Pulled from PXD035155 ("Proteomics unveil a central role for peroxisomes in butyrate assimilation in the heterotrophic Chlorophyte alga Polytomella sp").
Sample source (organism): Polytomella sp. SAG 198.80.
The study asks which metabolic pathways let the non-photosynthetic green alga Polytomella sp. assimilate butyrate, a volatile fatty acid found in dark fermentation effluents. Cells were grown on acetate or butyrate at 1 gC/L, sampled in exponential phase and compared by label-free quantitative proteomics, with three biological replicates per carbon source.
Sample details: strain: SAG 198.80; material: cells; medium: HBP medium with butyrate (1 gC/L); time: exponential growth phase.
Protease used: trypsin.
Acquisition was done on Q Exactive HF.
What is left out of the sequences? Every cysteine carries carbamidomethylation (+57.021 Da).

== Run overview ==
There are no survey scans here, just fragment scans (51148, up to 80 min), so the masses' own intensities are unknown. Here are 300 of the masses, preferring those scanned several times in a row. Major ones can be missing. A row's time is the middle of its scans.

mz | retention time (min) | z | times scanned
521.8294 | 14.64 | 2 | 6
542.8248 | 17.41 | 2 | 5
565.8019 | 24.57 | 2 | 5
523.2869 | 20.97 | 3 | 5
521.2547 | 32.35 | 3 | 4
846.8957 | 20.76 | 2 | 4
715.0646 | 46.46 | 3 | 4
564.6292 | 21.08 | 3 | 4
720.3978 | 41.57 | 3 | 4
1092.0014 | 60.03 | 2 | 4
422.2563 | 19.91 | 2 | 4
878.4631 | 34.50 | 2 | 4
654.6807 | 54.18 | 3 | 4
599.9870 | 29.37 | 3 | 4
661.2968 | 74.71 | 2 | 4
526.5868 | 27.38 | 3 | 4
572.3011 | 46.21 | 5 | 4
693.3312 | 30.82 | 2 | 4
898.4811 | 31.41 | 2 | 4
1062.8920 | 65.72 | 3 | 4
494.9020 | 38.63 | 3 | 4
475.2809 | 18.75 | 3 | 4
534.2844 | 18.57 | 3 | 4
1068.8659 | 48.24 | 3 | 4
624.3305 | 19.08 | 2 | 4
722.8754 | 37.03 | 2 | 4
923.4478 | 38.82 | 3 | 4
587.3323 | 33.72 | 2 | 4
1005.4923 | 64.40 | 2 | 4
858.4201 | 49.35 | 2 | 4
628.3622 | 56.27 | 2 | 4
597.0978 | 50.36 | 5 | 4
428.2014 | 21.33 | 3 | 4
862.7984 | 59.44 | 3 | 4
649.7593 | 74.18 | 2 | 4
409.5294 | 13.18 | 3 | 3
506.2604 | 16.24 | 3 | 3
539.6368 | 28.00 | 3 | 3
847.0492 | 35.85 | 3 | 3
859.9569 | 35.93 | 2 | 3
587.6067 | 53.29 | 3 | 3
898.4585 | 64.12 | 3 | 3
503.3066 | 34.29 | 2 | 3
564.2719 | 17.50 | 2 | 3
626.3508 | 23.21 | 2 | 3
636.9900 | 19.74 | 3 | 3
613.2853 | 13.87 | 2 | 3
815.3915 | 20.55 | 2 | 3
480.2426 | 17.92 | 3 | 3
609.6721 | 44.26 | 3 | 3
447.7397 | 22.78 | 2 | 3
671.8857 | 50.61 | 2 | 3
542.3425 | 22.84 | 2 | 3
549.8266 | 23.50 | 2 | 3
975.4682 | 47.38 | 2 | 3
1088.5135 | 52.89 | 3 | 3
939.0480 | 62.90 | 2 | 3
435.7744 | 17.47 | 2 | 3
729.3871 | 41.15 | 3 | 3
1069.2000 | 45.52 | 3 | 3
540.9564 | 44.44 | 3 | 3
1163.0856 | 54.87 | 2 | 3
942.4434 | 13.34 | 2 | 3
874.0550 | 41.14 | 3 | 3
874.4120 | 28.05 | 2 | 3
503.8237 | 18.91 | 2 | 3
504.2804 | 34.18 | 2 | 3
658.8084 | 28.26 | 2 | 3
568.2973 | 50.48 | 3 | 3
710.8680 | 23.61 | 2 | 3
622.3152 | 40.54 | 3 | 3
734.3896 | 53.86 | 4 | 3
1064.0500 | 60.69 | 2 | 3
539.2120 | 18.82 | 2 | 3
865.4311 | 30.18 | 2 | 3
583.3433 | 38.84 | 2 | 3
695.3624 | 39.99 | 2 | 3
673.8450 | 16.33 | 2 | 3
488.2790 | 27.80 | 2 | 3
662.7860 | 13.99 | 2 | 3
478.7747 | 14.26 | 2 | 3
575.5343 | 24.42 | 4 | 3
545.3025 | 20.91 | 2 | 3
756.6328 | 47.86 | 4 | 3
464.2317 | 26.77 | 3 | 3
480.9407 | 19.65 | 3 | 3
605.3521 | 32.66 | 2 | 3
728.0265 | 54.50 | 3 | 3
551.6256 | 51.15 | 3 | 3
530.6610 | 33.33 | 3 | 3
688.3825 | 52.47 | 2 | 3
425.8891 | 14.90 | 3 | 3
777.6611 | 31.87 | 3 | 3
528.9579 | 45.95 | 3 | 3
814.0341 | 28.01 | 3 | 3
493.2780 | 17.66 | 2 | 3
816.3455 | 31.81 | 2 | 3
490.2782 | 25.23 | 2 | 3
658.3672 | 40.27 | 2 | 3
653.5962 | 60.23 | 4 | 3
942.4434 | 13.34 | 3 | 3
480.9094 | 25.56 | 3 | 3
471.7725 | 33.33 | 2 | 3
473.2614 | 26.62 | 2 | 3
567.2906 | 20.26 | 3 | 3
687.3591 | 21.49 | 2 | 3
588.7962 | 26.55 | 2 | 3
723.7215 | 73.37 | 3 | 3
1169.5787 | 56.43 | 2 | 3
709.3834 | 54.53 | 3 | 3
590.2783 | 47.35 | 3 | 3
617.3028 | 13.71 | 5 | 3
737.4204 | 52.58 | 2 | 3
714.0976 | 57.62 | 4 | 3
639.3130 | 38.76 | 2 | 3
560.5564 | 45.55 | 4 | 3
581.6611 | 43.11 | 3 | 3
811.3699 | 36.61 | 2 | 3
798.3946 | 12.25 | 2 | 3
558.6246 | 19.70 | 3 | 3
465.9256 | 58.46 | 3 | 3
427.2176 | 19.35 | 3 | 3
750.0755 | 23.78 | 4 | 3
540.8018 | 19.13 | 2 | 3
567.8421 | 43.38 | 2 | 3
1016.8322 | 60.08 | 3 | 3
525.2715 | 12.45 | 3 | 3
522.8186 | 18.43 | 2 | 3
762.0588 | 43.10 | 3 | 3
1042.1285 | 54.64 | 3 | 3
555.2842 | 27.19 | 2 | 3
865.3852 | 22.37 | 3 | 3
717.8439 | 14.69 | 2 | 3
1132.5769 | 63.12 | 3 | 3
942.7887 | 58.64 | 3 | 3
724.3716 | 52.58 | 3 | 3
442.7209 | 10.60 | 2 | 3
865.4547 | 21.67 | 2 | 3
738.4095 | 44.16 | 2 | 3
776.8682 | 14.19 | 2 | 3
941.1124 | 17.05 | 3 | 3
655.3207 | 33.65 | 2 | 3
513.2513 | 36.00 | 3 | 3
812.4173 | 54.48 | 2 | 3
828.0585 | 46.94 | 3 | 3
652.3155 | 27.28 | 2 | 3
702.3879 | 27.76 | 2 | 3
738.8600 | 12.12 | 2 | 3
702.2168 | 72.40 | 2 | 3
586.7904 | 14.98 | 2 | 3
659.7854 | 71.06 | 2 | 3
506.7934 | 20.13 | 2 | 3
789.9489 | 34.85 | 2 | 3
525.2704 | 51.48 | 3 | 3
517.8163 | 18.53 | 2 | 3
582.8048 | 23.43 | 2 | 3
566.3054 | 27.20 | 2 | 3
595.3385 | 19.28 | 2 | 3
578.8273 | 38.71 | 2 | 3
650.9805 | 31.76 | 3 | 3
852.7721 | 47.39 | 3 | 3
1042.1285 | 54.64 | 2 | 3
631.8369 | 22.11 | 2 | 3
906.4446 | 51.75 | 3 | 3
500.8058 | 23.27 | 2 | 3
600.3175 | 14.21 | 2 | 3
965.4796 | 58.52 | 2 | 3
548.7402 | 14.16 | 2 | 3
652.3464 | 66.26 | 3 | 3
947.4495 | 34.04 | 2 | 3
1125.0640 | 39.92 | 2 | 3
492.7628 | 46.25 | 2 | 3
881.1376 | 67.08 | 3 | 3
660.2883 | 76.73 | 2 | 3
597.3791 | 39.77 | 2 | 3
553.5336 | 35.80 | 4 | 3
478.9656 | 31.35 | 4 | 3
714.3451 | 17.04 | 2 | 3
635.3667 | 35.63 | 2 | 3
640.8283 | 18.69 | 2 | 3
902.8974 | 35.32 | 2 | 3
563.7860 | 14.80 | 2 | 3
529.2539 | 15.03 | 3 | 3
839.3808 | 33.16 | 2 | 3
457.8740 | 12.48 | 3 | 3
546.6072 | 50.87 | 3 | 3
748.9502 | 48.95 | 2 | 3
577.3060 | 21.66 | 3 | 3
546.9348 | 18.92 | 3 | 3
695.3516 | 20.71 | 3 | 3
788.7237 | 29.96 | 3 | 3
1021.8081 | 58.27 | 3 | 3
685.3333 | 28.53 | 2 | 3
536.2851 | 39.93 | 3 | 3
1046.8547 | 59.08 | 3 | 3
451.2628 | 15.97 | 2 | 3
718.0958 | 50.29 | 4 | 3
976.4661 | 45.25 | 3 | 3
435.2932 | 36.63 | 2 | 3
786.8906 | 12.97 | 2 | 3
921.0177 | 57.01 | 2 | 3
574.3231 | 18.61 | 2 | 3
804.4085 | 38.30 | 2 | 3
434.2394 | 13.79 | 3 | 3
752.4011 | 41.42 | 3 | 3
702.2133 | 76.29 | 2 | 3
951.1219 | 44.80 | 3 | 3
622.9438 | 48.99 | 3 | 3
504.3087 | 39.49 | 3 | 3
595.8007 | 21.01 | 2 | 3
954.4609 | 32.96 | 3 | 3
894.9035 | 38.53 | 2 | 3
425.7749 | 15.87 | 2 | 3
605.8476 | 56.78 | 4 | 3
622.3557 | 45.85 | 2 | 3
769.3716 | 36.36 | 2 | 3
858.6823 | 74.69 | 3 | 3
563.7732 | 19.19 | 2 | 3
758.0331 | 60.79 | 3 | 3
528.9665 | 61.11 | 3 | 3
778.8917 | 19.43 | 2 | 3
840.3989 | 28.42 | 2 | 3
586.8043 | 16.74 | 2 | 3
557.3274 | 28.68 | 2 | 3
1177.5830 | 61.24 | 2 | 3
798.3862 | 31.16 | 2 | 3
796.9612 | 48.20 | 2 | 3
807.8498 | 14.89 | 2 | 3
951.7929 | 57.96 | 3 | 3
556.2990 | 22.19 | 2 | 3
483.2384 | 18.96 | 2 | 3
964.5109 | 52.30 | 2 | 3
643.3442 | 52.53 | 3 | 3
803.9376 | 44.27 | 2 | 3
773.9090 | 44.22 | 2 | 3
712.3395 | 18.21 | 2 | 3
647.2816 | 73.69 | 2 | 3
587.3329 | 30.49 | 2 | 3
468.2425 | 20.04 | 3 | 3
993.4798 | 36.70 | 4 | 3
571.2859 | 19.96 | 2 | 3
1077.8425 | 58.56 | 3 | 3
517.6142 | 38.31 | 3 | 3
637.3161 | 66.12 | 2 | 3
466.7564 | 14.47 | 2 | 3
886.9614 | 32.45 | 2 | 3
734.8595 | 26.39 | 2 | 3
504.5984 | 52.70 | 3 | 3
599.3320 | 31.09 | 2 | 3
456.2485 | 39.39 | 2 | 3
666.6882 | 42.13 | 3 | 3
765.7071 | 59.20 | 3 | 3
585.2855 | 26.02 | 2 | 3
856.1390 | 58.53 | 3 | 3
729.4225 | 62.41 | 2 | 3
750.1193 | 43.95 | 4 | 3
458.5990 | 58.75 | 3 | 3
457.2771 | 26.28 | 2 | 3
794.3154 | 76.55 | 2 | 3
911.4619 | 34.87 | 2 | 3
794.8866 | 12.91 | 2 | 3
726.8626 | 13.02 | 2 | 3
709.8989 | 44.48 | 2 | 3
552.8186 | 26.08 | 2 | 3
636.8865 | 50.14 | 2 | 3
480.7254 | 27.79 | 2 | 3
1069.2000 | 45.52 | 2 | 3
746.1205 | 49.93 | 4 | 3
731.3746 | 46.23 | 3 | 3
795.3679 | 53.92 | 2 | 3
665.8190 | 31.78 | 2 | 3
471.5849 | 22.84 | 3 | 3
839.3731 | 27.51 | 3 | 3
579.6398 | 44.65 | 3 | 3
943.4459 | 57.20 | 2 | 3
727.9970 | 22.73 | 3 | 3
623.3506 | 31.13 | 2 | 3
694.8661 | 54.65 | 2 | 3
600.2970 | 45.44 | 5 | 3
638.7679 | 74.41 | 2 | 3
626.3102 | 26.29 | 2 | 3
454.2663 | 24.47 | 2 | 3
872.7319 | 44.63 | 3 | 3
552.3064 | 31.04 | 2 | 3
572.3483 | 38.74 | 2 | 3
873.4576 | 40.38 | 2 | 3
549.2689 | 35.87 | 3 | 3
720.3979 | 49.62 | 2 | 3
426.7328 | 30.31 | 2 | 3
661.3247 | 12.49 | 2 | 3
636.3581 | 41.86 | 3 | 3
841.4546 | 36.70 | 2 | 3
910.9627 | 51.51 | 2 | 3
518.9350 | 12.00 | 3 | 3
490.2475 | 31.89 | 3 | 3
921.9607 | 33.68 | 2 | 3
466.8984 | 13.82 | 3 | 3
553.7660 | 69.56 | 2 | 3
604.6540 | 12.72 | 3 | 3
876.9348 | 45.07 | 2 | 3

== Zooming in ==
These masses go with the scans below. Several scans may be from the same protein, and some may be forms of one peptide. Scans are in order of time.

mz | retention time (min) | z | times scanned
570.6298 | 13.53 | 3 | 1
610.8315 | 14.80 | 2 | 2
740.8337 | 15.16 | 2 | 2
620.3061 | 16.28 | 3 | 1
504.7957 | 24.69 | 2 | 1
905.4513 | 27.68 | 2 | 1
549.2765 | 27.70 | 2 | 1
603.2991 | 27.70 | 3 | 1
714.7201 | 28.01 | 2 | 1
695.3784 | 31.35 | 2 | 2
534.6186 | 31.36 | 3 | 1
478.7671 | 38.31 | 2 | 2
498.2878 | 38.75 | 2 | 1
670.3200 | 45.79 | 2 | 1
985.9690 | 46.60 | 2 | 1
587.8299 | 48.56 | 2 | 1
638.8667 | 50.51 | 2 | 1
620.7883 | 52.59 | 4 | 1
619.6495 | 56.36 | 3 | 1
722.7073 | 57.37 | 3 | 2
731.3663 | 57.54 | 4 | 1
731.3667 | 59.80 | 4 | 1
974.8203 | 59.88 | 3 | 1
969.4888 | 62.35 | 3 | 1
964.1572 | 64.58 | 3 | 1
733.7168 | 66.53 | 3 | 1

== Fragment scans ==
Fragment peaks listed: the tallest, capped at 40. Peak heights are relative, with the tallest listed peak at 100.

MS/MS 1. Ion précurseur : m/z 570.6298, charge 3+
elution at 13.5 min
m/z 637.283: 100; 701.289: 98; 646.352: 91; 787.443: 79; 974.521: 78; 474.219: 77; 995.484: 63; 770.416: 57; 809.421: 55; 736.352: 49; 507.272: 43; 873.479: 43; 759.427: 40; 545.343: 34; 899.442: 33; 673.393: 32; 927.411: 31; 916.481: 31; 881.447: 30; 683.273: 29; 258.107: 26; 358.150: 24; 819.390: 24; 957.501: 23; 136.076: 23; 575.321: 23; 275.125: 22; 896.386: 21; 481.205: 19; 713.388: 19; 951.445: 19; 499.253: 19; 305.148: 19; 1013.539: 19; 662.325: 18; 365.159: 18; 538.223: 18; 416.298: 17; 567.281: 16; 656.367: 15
Explained peaks: nothing assigned
Proposed peptides: no peptide assigned

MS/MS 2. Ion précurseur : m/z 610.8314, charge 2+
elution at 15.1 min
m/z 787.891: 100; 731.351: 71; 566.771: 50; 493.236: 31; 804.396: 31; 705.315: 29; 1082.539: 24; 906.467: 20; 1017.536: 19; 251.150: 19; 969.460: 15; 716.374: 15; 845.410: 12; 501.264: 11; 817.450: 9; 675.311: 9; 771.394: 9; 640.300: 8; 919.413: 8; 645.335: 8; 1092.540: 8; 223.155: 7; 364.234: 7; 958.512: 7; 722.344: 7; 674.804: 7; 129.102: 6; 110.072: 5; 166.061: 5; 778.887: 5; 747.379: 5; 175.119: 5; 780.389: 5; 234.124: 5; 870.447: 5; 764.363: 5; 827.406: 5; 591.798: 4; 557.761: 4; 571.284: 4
Explained peaks:
- y1-18, 129.102
- y8, 906.467
- y9, 1092.540
Proposed peptides:
1) KWTSLTVEEK - possible, 60%

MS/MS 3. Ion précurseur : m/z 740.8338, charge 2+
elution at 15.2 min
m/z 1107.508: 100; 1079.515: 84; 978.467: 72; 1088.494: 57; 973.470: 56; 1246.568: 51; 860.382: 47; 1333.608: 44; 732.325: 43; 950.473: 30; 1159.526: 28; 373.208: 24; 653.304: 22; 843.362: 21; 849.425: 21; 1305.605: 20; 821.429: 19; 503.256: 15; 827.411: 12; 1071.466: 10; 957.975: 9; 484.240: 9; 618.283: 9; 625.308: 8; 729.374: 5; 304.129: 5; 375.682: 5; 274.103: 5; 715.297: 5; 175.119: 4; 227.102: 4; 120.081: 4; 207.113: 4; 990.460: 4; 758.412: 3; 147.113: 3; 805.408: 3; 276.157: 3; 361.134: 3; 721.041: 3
Explained peaks:
- immonium F, 120.081
- y1, 175.119
- a2, 207.113
- internal-SAD, 274.103
- b3-18, 304.129
- internal-SSAD, 361.134
- y4, 503.256
- y5, 618.283
- y6-17, 715.297
- y6, 732.325
- y7-17, 843.362
- y7, 860.382
- y8, 973.470
- y9-17, 1071.466
- y9, 1088.494
- y10, 1159.526
- y11, 1246.568
- y12, 1333.608
Proposed peptides:
1) FSSADLQNDNVDR - confident, 99%

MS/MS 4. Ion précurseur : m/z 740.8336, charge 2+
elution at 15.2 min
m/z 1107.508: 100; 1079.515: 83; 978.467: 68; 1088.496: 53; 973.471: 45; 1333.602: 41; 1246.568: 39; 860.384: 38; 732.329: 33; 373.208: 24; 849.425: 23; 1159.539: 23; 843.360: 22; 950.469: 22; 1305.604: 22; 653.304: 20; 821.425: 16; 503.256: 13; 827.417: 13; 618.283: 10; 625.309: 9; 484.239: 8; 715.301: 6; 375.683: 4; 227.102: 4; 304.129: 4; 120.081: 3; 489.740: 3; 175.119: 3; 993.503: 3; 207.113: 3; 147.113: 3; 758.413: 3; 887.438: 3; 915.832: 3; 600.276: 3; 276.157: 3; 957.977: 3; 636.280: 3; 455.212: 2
Same precursor as scan 3 and at about the same time. Shared peaks include that scan's y5, y6, y7, y8, y9, y10, y11 and y12.
Explained peaks:
- immonium F, 120.081
- y1, 175.119
- a2, 207.113
- b3-18, 304.129
- y4, 503.256
- y5-18, 600.276
- y5, 618.283
- y6-17, 715.301
- y6, 732.329
- y7-17, 843.360
- y7, 860.384
- y8, 973.471
- y9, 1088.496
- y10, 1159.539
- y11, 1246.568
- y12, 1333.602
Proposed peptides:
1) FSSADLQNDNVDR - confident, 99%

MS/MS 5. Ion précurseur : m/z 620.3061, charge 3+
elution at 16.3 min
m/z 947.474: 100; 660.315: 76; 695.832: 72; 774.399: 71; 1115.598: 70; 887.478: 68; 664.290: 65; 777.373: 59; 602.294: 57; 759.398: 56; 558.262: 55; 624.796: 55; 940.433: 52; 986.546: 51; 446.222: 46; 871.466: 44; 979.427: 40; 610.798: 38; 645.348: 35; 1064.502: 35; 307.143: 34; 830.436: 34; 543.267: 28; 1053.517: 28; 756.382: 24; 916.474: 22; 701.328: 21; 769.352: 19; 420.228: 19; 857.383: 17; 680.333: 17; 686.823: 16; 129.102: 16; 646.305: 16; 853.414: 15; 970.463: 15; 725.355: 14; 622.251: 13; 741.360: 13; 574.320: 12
Explained peaks:
- y1-18, 129.102
- y4, 446.222
- y5, 574.320
- y6, 645.348
- y7-18, 756.382
- y7, 774.399
- y8, 887.478
- y9, 986.546
- y10, 1115.598
Proposed peptides:
1) ANDSNEIEVIEAKPSDK - probable, 90%

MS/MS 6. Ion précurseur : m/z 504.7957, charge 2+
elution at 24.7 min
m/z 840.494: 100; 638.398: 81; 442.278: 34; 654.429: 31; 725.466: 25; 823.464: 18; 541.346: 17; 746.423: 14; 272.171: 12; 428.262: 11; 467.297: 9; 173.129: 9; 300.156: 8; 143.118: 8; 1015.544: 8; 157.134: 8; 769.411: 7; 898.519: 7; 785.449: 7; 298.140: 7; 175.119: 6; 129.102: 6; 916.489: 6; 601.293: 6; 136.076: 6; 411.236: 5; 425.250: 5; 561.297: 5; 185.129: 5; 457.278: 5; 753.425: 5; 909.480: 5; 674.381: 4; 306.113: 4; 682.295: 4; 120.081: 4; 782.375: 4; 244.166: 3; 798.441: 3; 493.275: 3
Explained peaks:
- a2, 157.134
- y1, 175.119
- b2, 185.129
- internal-LAD, 300.156
- y4-17, 411.236
- y4, 428.262
- y5, 541.346
- y6, 638.398
- y7, 753.425
Proposed peptides:
1) ALADPLPGVR - confident, 99%

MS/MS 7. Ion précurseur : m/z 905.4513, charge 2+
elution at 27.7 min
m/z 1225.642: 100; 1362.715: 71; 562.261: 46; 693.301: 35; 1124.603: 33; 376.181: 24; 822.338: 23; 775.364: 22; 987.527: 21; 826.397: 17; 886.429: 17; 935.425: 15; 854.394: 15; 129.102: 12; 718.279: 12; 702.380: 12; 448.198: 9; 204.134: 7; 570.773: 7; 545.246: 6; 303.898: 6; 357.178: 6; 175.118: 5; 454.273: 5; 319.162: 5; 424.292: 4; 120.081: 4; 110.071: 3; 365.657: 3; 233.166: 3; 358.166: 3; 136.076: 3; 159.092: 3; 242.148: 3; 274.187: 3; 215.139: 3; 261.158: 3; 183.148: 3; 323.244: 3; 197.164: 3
Explained peaks:
- y1-18, 129.102
- immonium W, 159.092
- y2, 204.134
- y3, 319.162
- b3-18, 323.244
- internal-NEL, 357.178
- y4-18, 358.166
- y4, 376.181
- b4-18, 424.292
- y5, 562.261
- y6, 693.301
- y7, 822.338
- y8, 935.425
Proposed peptides:
1) KVLTSTNELEMWGDGK as its M+2 isotope - probable, 85%

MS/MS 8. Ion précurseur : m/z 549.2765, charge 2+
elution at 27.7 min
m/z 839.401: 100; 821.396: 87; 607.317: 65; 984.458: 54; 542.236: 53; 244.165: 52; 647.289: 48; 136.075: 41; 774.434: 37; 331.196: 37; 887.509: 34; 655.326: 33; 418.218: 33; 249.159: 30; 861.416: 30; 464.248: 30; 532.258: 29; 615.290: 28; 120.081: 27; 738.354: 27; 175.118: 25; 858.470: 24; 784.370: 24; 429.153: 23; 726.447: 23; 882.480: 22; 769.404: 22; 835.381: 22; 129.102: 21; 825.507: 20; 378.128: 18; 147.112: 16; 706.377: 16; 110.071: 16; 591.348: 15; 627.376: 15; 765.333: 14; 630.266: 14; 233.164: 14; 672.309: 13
Explained peaks:
- immonium F, 120.081
- y1-18, 129.102
- immonium Y, 136.075
- y1, 147.112
- y2, 244.165
- a2, 249.159
- y3, 331.196
- internal-DDF, 378.128
- y5, 591.348
- y6, 706.377
- y7, 821.396
- y8, 984.458
Proposed peptides:
1) LYDDFISPK - confident, 99%

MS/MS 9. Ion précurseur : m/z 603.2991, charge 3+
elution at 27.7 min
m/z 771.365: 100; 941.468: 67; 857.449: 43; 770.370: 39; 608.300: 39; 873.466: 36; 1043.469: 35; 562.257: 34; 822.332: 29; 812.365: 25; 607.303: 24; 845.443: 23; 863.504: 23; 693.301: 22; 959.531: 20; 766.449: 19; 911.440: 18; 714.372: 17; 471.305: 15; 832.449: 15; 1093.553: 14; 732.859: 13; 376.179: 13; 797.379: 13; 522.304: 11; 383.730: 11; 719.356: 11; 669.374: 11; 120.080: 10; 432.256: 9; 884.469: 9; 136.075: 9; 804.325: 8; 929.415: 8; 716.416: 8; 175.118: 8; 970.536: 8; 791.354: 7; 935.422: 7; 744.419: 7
Explained peaks:
- y4, 376.179
- y5, 562.257
- y6, 693.301
- b7, 744.419
- y7-18, 804.325
- y7, 822.332
- b8, 873.466
- y8, 935.422
Proposed peptides:
1) KVLTSTNELEMWGDGK - probable, 90%

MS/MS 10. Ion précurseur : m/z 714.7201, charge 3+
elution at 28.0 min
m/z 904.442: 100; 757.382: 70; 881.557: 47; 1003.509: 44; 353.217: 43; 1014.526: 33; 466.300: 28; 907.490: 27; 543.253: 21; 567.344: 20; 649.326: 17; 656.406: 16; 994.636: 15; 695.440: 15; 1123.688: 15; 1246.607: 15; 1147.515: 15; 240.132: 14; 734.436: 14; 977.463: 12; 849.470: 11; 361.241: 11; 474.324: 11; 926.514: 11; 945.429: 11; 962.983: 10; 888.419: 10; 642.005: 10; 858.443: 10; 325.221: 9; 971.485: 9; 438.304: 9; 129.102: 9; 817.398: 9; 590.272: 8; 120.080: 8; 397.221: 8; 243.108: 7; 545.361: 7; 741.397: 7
Explained peaks:
- y1-18, 129.102
- internal-PWI, 397.221
- y5, 656.406
- y12(2+), 734.436
- y14(2+), 849.470
- y7, 881.557
- y8, 994.636
- y17(2+), 1014.526
- y9, 1123.688
- b10, 1147.515
Proposed peptides:
1) LSQDTEDTKELPKPWIIK as its M+1 isotope - probable, 90%

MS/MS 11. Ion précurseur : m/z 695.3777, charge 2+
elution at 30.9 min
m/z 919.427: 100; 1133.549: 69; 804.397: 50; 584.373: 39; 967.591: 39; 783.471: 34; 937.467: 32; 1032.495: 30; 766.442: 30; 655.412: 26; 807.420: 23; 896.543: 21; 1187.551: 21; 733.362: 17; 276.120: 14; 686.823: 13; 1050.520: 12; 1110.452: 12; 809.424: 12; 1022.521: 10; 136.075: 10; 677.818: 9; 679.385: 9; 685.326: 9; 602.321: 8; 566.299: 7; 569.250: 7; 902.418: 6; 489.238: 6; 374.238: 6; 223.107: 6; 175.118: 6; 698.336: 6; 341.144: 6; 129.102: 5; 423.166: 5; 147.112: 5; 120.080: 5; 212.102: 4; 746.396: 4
Explained peaks:
- immonium F, 120.080
- y1-18, 129.102
- y1, 147.112
- y4, 374.238
- b4, 423.166
- y6, 584.373
- y7, 655.412
- y8-17, 766.442
- y8, 783.471
- y9, 896.543
- y10, 967.591
Proposed peptides:
1) AFGM(+15.99)AIQAPLAGVK - confident, 99%

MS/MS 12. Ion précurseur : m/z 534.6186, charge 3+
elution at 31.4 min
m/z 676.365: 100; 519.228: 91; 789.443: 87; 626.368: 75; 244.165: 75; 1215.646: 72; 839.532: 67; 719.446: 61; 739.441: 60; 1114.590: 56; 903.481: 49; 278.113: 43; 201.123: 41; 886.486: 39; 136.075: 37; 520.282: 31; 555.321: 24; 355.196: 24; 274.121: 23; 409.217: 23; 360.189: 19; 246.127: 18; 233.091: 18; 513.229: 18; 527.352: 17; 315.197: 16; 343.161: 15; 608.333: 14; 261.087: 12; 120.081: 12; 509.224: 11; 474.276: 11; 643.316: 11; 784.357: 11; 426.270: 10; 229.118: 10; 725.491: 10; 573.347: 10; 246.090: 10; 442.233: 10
Explained peaks:
- immonium F, 120.081
- y2-17, 201.123
- a2, 246.127
- b2, 274.121
- internal-IASH, 409.217
- y11-18(2+), 520.282
- y5, 555.321
- y13(2+), 608.333
- y6, 626.368
- y7, 739.441
- y12, 1114.590
- y13, 1215.646
Proposed peptides:
1) ICITGGGGFIASHLAK - probable, 90%
Probable second peptide in the scan: DINVVLVAPK/2 at m/z 534.32, with b2 229.118, y2 244.165, b3 343.161, y5 527.352, y7 725.491, y8 839.532

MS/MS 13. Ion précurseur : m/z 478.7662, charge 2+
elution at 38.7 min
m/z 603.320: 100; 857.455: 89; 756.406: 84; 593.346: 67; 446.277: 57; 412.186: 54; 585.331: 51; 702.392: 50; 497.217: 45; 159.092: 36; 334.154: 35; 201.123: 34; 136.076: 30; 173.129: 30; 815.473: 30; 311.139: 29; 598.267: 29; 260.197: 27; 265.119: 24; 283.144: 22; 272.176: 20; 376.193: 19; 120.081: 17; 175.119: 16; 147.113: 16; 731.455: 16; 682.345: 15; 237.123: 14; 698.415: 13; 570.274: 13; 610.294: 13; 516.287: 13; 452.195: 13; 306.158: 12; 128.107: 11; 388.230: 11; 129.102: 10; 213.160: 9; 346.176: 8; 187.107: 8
Explained peaks:
- immonium F, 120.081
- y1-18, 129.102
- immonium Y, 136.076
- y1, 147.113
- immonium W, 159.092
- a2, 173.129
- b2, 201.123
- internal-TY-28, 237.123
- y2, 260.197
- internal-TY, 265.119
- internal-YF-28, 283.144
- internal-FW-28, 306.158
- internal-YF, 311.139
- internal-FW, 334.154
- b3-18, 346.176
- internal-TYF, 412.186
- y3, 446.277
- internal-YFW, 497.217
- y4, 593.346
- internal-TYFW, 598.267
- y5, 756.406
- y6, 857.455
Proposed peptides:
1) VTYFWIK - confident, 99%

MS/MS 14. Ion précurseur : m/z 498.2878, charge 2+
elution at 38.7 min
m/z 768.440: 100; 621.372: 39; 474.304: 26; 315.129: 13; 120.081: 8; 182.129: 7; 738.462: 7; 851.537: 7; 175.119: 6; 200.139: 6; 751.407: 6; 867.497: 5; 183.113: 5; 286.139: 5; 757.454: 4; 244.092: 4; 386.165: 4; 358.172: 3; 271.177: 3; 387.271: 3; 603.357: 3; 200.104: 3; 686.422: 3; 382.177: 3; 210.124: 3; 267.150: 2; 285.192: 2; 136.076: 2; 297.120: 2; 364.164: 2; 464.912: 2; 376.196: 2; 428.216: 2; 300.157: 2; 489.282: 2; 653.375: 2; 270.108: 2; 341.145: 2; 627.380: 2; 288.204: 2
Explained peaks:
- immonium F, 120.081
- y1, 175.119
- a2, 200.139
- b2-18, 210.124
- y2-17, 271.177
- y2, 288.204
- b3-17, 358.172
- internal-FFS-18, 364.164
- internal-FFS, 382.177
- y3, 387.271
- y4, 474.304
- precursor-18(2+), 489.282
- y5-18, 603.357
- y5, 621.372
- y6-17, 751.407
- y6, 768.440
Proposed peptides:
1) QVFFSVLR - confident, 99%

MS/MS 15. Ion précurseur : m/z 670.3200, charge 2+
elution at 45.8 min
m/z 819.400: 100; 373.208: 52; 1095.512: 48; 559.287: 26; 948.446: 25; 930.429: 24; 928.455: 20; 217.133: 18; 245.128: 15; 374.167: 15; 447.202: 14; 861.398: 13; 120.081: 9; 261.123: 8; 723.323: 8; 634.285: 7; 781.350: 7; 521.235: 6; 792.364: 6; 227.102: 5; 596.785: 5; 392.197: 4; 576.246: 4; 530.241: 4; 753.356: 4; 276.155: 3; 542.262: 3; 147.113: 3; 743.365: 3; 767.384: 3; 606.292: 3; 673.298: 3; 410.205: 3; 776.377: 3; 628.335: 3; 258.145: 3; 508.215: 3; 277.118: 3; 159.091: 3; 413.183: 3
Explained peaks:
- immonium F, 120.081
- y1, 147.113
- immonium W, 159.091
- a2, 217.133
- internal-EP, 227.102
- b2, 245.128
- y2-18, 258.145
- internal-PY, 261.123
- y2, 276.155
- internal-FE, 277.118
- y3, 373.208
- b3, 392.197
- y6(2+), 410.205
- internal-WPE, 413.183
- internal-PYW, 447.202
- b4, 521.235
- y4-17, 542.262
- y4, 559.287
- internal-EPYW, 576.246
- y9(2+), 596.785
- internal-PFEPY, 634.285
- internal-PYWPE, 673.298
- a6, 753.356
- b6, 781.350
- y6, 819.400
- y7-18, 930.429
- y7, 948.446
- y8, 1095.512
Proposed peptides:
1) FPFEPYWPEK - confident, 99%

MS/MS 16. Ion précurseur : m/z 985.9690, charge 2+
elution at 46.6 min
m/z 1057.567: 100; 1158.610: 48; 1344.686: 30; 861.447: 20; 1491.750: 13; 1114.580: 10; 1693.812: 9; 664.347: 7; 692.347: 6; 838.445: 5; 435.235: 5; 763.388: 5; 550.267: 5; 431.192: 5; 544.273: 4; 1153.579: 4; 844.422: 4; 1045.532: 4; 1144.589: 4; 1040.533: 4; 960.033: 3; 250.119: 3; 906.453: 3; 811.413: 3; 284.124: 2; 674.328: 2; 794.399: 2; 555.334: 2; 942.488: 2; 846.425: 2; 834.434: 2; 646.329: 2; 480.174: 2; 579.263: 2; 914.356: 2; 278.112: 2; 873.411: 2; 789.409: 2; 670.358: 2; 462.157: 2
Explained peaks:
- a2, 250.119
- b2, 278.112
- y3, 435.235
- b4-18, 462.157
- b4, 480.174
- y11-17(2+), 664.347
- y7-17, 844.422
- y7, 861.447
- b7, 914.356
- y8-18, 942.488
- y9-17, 1040.533
- y9, 1057.567
- y10, 1158.610
- y11, 1344.686
- y12, 1491.750
- y14, 1693.812
Proposed peptides:
1) NYSDFWTPVPVTEPYR - probable, 90%

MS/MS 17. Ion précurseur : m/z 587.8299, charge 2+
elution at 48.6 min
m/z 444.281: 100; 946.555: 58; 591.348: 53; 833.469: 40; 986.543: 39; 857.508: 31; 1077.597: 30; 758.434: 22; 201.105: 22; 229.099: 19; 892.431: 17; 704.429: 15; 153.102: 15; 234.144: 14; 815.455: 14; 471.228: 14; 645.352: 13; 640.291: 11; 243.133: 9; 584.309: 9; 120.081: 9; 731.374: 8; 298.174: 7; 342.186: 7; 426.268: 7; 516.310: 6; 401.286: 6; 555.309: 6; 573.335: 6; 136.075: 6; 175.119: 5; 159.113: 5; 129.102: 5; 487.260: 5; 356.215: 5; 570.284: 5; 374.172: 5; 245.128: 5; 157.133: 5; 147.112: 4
Explained peaks:
- immonium F, 120.081
- y1-18, 129.102
- y1, 147.112
- a2, 201.105
- b2, 229.099
- y2, 234.144
- internal-IE, 243.133
- internal-MI, 245.128
- internal-PLS, 298.174
- b3, 342.186
- internal-IEL, 356.215
- internal-MIE, 374.172
- y4-18, 426.268
- y4, 444.281
- b4, 471.228
- y5-18, 573.335
- b5, 584.309
- y5, 591.348
- y6, 704.429
- b6, 731.374
- y7-18, 815.455
- y7, 833.469
- y8, 946.555
- y9, 1077.597
Proposed peptides:
1) PMIELFPLSK - confident, 99%

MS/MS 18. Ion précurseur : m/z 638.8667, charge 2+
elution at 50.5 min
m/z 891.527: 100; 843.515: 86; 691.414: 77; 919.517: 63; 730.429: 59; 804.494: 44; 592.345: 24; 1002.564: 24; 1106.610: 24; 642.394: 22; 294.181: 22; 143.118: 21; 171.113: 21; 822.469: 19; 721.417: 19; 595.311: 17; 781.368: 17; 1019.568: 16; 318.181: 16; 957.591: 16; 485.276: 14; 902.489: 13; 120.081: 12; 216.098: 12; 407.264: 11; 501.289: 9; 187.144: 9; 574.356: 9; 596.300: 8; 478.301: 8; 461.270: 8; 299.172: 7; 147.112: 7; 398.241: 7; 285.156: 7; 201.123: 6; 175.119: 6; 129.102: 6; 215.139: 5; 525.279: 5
Explained peaks:
- immonium F, 120.081
- y1-18, 129.102
- a2, 143.118
- y1, 147.112
- b2, 171.113
- internal-IS, 201.123
- internal-SQ, 216.098
- internal-VNA, 285.156
- y2, 294.181
- internal-NAL, 299.172
- internal-IVNA, 398.241
- y3, 407.264
- y4-17, 461.270
- y4, 478.301
- y9-18(2+), 501.289
- y5, 592.345
- y6, 691.414
- y7, 804.494
- y8, 891.527
- y9-17, 1002.564
- y10, 1106.610
Proposed peptides:
1) GISQSIVNALFK - confident, 99%

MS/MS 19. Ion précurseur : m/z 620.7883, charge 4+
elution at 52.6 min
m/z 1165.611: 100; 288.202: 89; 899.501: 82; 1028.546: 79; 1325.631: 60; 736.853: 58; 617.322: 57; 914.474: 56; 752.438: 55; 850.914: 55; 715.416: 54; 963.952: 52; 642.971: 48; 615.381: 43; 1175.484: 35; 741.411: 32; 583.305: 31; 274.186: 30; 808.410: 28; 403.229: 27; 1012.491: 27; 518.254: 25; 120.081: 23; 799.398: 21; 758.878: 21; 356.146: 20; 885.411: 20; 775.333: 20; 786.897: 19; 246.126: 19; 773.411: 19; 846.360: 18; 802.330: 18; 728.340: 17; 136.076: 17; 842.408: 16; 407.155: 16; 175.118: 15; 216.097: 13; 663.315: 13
Explained peaks:
- immonium F, 120.081
- immonium Y, 136.076
- y1, 175.118
- a2, 216.097
- y2, 288.202
- internal-PEE, 356.146
- y3, 403.229
- b3, 407.155
- y9(2+), 583.305
- y5, 615.381
- y15(3+), 642.971
- y10(2+), 663.315
- y11-17(2+), 728.340
- y11(2+), 736.853
- y6, 752.438
- y13-17(2+), 842.408
- y13(2+), 850.914
- y7, 899.501
- y15(2+), 963.952
- y8, 1028.546
- y9, 1165.611
- y10, 1325.631
Proposed peptides:
1) NEYFPEEVFCHEFHLVDLR - confident, 99%

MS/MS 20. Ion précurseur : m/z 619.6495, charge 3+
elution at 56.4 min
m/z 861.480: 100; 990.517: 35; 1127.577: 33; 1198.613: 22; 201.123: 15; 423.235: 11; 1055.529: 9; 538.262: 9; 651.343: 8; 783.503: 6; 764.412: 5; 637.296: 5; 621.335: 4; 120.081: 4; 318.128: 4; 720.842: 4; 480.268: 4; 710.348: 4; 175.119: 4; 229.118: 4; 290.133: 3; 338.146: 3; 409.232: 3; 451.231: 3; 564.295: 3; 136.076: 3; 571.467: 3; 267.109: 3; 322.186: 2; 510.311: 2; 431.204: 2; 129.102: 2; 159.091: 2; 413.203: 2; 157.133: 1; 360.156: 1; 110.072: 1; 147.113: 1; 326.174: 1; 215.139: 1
Explained peaks:
- immonium H, 110.072
- immonium F, 120.081
- immonium W, 159.091
- y1, 175.119
- a2, 201.123
- b2, 229.118
- internal-HE, 267.109
- internal-MW-28, 290.133
- internal-MW, 318.128
- y2, 322.186
- y5(2+), 326.174
- internal-AHE, 338.146
- b3, 360.156
- y3, 423.235
- internal-LAHE, 451.231
- y4, 538.262
- y9(2+), 564.295
- y5, 651.343
- y7, 861.480
- y8, 990.517
- y9, 1127.577
- y10, 1198.613
Proposed peptides:
1) DIMWLAHEPLIDTFR - confident, 99%

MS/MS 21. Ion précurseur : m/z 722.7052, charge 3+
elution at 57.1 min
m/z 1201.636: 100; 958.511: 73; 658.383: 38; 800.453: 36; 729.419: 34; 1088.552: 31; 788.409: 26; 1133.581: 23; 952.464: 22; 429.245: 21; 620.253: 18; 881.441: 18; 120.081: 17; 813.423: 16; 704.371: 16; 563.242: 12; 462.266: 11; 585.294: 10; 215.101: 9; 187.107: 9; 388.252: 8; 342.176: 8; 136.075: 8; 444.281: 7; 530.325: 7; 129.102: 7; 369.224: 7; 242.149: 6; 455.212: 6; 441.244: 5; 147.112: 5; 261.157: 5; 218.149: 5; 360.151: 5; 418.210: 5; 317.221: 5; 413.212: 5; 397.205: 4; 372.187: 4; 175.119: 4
Explained peaks:
- y1-18, 129.102
- immonium Y, 136.075
- y1, 147.112
- a2, 187.107
- b2, 215.101
- y2, 218.149
- internal-AAV, 242.149
- y3, 317.221
- y4, 388.252
- b4-18, 397.205
- y6, 530.325
- y8, 658.383
- y9, 729.419
- y10, 800.453
- y12, 958.511
Proposed peptides:
1) DVISAATSAYSAASAAAGAAAAVAK - probable, 90%

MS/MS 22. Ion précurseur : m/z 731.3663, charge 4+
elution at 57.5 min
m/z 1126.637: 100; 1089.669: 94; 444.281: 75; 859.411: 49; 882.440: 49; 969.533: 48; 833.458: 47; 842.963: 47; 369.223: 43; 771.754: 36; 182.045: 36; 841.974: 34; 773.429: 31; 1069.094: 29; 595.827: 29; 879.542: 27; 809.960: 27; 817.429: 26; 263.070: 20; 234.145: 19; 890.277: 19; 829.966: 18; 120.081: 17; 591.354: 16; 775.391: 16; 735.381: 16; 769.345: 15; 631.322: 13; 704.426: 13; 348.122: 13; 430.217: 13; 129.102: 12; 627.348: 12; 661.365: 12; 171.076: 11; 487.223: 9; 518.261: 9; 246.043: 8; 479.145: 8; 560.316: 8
Against scan 17, this peptide measures about 1747.79 Da heavier. The peaks in common include that scan's y2, y4, y5 and y6.
Explained peaks:
- immonium F, 120.081
- y1-18, 129.102
- y2, 234.145
- b2, 263.070
- internal-TDM, 348.122
- y4, 444.281
- b4, 479.145
- internal-PM(+15.99)IE, 487.223
- y5, 591.354
- y10(2+), 595.827
- y6, 704.426
- y20(3+), 771.754
- y13(2+), 773.429
- y14-17(2+), 833.458
- y14(2+), 841.974
- b22(3+), 859.411
- y17(2+), 969.533
Proposed peptides:
1) DM(+15.99)TDMLDFAALHNIKPM(+15.99)IELFPLSK - confident, 98%

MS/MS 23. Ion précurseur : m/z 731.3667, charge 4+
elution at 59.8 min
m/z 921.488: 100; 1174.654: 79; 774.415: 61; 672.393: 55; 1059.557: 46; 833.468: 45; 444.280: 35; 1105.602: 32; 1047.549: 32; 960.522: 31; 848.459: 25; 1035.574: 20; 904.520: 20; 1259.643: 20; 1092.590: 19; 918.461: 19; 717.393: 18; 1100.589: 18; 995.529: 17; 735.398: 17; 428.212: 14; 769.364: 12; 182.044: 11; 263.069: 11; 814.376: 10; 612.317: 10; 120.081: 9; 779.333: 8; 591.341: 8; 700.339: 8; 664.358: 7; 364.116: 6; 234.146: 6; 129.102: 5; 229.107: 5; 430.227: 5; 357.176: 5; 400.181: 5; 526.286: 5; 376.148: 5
The same precursor as scan 22, but 2 min later. A modification may sit on another residue here, which would move the fragments between the two sites. Shared peaks include scan 22's b2, y2, y4 and y5.
Explained peaks:
- immonium F, 120.081
- y1-18, 129.102
- y2, 234.146
- b2, 263.069
- b3, 364.116
- y4, 444.280
- y5, 591.341
- y7, 833.468
- y19(2+), 1092.590
- y10, 1174.654
Proposed peptides:
1) DM(+15.99)TDM(+15.99)LDFAALHNIKPMIELFPLSK - probable, 85%

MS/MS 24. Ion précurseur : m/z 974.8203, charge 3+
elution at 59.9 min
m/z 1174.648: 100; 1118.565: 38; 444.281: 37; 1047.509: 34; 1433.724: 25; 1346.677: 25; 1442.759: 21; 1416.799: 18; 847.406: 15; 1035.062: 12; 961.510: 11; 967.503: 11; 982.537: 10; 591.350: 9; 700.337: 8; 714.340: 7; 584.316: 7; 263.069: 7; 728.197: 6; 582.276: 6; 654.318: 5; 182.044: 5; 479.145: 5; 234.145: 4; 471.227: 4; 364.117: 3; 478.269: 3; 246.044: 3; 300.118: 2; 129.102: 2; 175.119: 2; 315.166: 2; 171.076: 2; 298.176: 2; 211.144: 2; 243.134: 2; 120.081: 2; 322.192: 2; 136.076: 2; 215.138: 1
The same neutral mass as scan 23, in a different charge state and at about the same time. Shared peaks include that scan's b2, b3, y2, y4, y5 and y10.
Explained peaks:
- immonium F, 120.081
- y1-18, 129.102
- y2, 234.145
- b2, 263.069
- internal-PLS, 298.176
- b3-64, 300.118
- b3, 364.117
- y4, 444.281
- internal-PMIE, 471.227
- b4, 479.145
- y5, 591.350
- y10, 1174.648
Proposed peptides:
1) DM(+15.99)TDM(+15.99)LDFAALHNIKPMIELFPLSK - probable, 90%

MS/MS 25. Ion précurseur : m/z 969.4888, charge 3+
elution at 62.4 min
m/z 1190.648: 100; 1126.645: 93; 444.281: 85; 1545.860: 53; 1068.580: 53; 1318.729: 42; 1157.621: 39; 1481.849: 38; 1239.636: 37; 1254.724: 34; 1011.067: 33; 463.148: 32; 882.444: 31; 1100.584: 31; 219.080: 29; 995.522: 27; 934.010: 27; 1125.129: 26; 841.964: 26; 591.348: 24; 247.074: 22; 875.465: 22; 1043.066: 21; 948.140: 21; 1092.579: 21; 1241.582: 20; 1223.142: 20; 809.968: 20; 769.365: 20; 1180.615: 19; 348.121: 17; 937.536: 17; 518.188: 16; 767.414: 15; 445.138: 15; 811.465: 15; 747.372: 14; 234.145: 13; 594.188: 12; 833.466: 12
Against scan 22, this peptide measures about 15.99 Da lighter. Shared peaks include scan 22's y2, y4, y5 and y14(2+). Moved by the same mass: scan 22's b2 to 247.074, b4 to 463.148.
Explained peaks:
- a2, 219.080
- y2, 234.145
- b2, 247.074
- b3, 348.121
- y4, 444.281
- b4-18, 445.138
- b4, 463.148
- y5, 591.348
- b5, 594.188
- internal-PM(+15.99)IELF, 747.372
- y14-64(2+), 809.968
- y7, 833.466
- y14(2+), 841.964
- y18(2+), 1043.066
- y19(2+), 1100.584
- y10-64, 1126.645
- y10, 1190.648
- y11, 1318.729
- y13, 1545.860
Proposed peptides:
1) DMTDMLDFAALHNIKPM(+15.99)IELFPLSK - confident, 99%

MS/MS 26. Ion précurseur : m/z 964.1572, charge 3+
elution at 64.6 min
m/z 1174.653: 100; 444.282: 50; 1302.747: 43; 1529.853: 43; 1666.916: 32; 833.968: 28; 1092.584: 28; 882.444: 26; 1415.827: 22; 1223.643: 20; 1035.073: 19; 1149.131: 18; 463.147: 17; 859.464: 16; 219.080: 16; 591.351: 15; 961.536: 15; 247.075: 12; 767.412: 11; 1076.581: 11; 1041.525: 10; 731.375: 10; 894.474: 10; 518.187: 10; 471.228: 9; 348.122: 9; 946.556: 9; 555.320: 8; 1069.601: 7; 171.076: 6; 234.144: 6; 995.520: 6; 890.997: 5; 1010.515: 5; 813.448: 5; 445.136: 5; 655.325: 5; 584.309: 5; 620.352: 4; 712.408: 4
Compared with scan 25, the neutral mass is about 15.99 Da lighter. Shared peaks include scan 25's b2, b3, b4, y2, y4 and y5. Moved by the same mass, divided by the ion's charge: scan 25's y10 to 1174.653, y11 to 1302.747, y13 to 1529.853, y14(2+) to 833.968, y18(2+) to 1035.073.
Explained peaks:
- a2, 219.080
- y2, 234.144
- b2, 247.075
- b3, 348.122
- y4, 444.282
- b4-18, 445.136
- b4, 463.147
- internal-PMIE, 471.228
- internal-PMIEL, 584.309
- y5, 591.351
- internal-PMIELF, 731.375
- y14(2+), 833.968
- y8, 946.556
- y17(2+), 961.536
- y18(2+), 1035.073
- y19(2+), 1092.584
- y20(2+), 1149.131
- y10, 1174.653
- y11, 1302.747
- y12, 1415.827
- y13, 1529.853
- y14, 1666.916
Proposed peptides:
1) DMTDMLDFAALHNIKPMIELFPLSK - confident, 99%

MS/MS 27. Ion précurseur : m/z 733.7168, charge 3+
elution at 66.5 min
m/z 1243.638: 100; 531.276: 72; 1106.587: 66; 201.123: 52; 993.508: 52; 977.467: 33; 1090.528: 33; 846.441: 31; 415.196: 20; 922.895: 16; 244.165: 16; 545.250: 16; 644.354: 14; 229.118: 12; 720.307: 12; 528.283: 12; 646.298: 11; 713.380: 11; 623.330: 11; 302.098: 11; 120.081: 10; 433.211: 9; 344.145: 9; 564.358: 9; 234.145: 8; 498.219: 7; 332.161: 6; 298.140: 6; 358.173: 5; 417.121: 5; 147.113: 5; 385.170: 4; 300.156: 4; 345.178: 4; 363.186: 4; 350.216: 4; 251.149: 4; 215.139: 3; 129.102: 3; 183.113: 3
Explained peaks:
- immonium F, 120.081
- y1-18, 129.102
- y1, 147.113
- a2, 201.123
- internal-LT, 215.139
- b2, 229.118
- y2, 234.145
- internal-HL, 251.149
- internal-PAE, 298.140
- internal-DAL, 300.156
- internal-DDA, 302.098
- b3, 344.145
- y3-18, 345.178
- internal-LVH, 350.216
- y3, 363.186
- internal-PAES, 385.170
- y5, 531.276
- y6, 644.354
- y8, 846.441
- y9, 993.508
- y10, 1106.587
- y11, 1243.638
Proposed peptides:
1) DLDDALTLVHLFAMLPAESK - confident, 99%

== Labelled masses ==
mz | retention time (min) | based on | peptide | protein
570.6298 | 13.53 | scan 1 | no label | -
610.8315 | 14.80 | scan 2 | KWTSLTVEEK (uncertain) | Uncharacterized protein (A0A7S0YEU9), if the peptide is right
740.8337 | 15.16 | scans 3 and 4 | FSSADLQNDNVDR | Endonuclease (A0A7S0V101)
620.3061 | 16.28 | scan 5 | ANDSNEIEVIEAKPSDK | Ribosome biogenesis regulatory protein (A0A7S0V0R9)
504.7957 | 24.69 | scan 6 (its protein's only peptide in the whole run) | ALADPLPGVR | TOG domain-containing protein (A0A7S0US41) (rests on one peptide)
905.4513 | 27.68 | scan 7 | KVLTSTNELEMWGDGK as its M+2 isotope | NAD-dependent epimerase/dehydratase domain-containing protein (A0A7S0VEM3)
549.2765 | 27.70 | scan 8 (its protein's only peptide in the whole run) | LYDDFISPK | Fe2OG dioxygenase domain-containing protein (A0A7S0YTG5) (rests on one peptide)
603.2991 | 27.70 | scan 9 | KVLTSTNELEMWGDGK | NAD-dependent epimerase/dehydratase domain-containing protein (A0A7S0VEM3)
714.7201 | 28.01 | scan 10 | LSQDTEDTKELPKPWIIK as its M+1 isotope | Uncharacterized protein (A0A7S0YEU9)
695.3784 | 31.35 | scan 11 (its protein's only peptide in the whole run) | AFGM(+15.99)AIQAPLAGVK | Uncharacterized protein (A0A7S0UWT8) (rests on one peptide)
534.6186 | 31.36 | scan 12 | ICITGGGGFIASHLAK | NAD-dependent epimerase/dehydratase domain-containing protein (A0A7S0VEM3)
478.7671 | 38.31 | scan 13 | VTYFWIK | NAD-dependent epimerase/dehydratase domain-containing protein (A0A7S0VEM3)
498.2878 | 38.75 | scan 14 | QVFFSVLR | Phosphoenolpyruvate carboxylase (A0A7S0Y925)
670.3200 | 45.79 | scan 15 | FPFEPYWPEK | NAD-dependent epimerase/dehydratase domain-containing protein (A0A7S0VEM3)
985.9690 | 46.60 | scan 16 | NYSDFWTPVPVTEPYR | Phosphoenolpyruvate carboxylase (A0A7S0Y925)
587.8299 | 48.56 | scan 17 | PMIELFPLSK | Alcohol dehydrogenase-like C-terminal domain-containing protein (A0A7S0V6N0)
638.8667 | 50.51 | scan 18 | GISQSIVNALFK | Ribosome biogenesis regulatory protein (A0A7S0V0R9)
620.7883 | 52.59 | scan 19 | NEYFPEEVFCHEFHLVDLR | NAD-dependent epimerase/dehydratase domain-containing protein (A0A7S0VEM3)
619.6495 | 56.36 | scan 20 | DIMWLAHEPLIDTFR | Pescadillo homolog (A0A7S0VIV9)
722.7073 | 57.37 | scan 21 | DVISAATSAYSAASAAAGAAAAVAK | Endonuclease (A0A7S0V101)
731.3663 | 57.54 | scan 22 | DM(+15.99)TDMLDFAALHNIKPM(+15.99)IELFPLSK | Alcohol dehydrogenase-like C-terminal domain-containing protein (A0A7S0V6N0)
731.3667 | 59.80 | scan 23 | DM(+15.99)TDM(+15.99)LDFAALHNIKPMIELFPLSK | Alcohol dehydrogenase-like C-terminal domain-containing protein (A0A7S0V6N0)
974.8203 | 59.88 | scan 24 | DM(+15.99)TDM(+15.99)LDFAALHNIKPMIELFPLSK | Alcohol dehydrogenase-like C-terminal domain-containing protein (A0A7S0V6N0)
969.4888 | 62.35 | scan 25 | DMTDMLDFAALHNIKPM(+15.99)IELFPLSK | Alcohol dehydrogenase-like C-terminal domain-containing protein (A0A7S0V6N0)
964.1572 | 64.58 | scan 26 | DMTDMLDFAALHNIKPMIELFPLSK | Alcohol dehydrogenase-like C-terminal domain-containing protein (A0A7S0V6N0)
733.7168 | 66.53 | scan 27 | DLDDALTLVHLFAMLPAESK | Pescadillo homolog (A0A7S0VIV9)

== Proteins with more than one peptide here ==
- Scans 3, 4 and 21: 2 peptides of Endonuclease (PPAR00522_LOCUS13014, A0A7S0V101, Polytomella parva). These scans cover residues 76-88 and 270-294 of its 465 residues.
- Scans 5 and 18: 2 peptides of Ribosome biogenesis regulatory protein (PPAR00522_LOCUS7694, A0A7S0V0R9, Polytomella parva). These scans cover residues 63-74 and 145-161 of its 316 residues.
- Scans 7, 9, 12, 13, 15 and 19: 5 peptides of NAD-dependent epimerase/dehydratase domain-containing protein (PPAR00522_LOCUS17424, A0A7S0VEM3, Polytomella parva). These scans cover residues 23-32, 36-51, 68-86, 233-248 and 342-348 of its 391 residues.
- Scans 14 and 16: 2 peptides of Phosphoenolpyruvate carboxylase (PPAR00522_LOCUS3346, A0A7S0Y925, Polytomella parva). These scans cover residues 36-43 and 349-364 of its 368 residues.
- Scans 17, 22, 23, 24, 25 and 26: 2 peptides of Alcohol dehydrogenase-like C-terminal domain-containing protein (PPAR00522_LOCUS15429, A0A7S0V6N0, Polytomella parva). These scans cover residues 114-138 of its 140 residues.
- Scans 20 and 27: 2 peptides of Pescadillo homolog (PPAR00522_LOCUS20480, A0A7S0VIV9, Polytomella parva). These scans cover residues 63-77 and 127-146 of its 379 residues.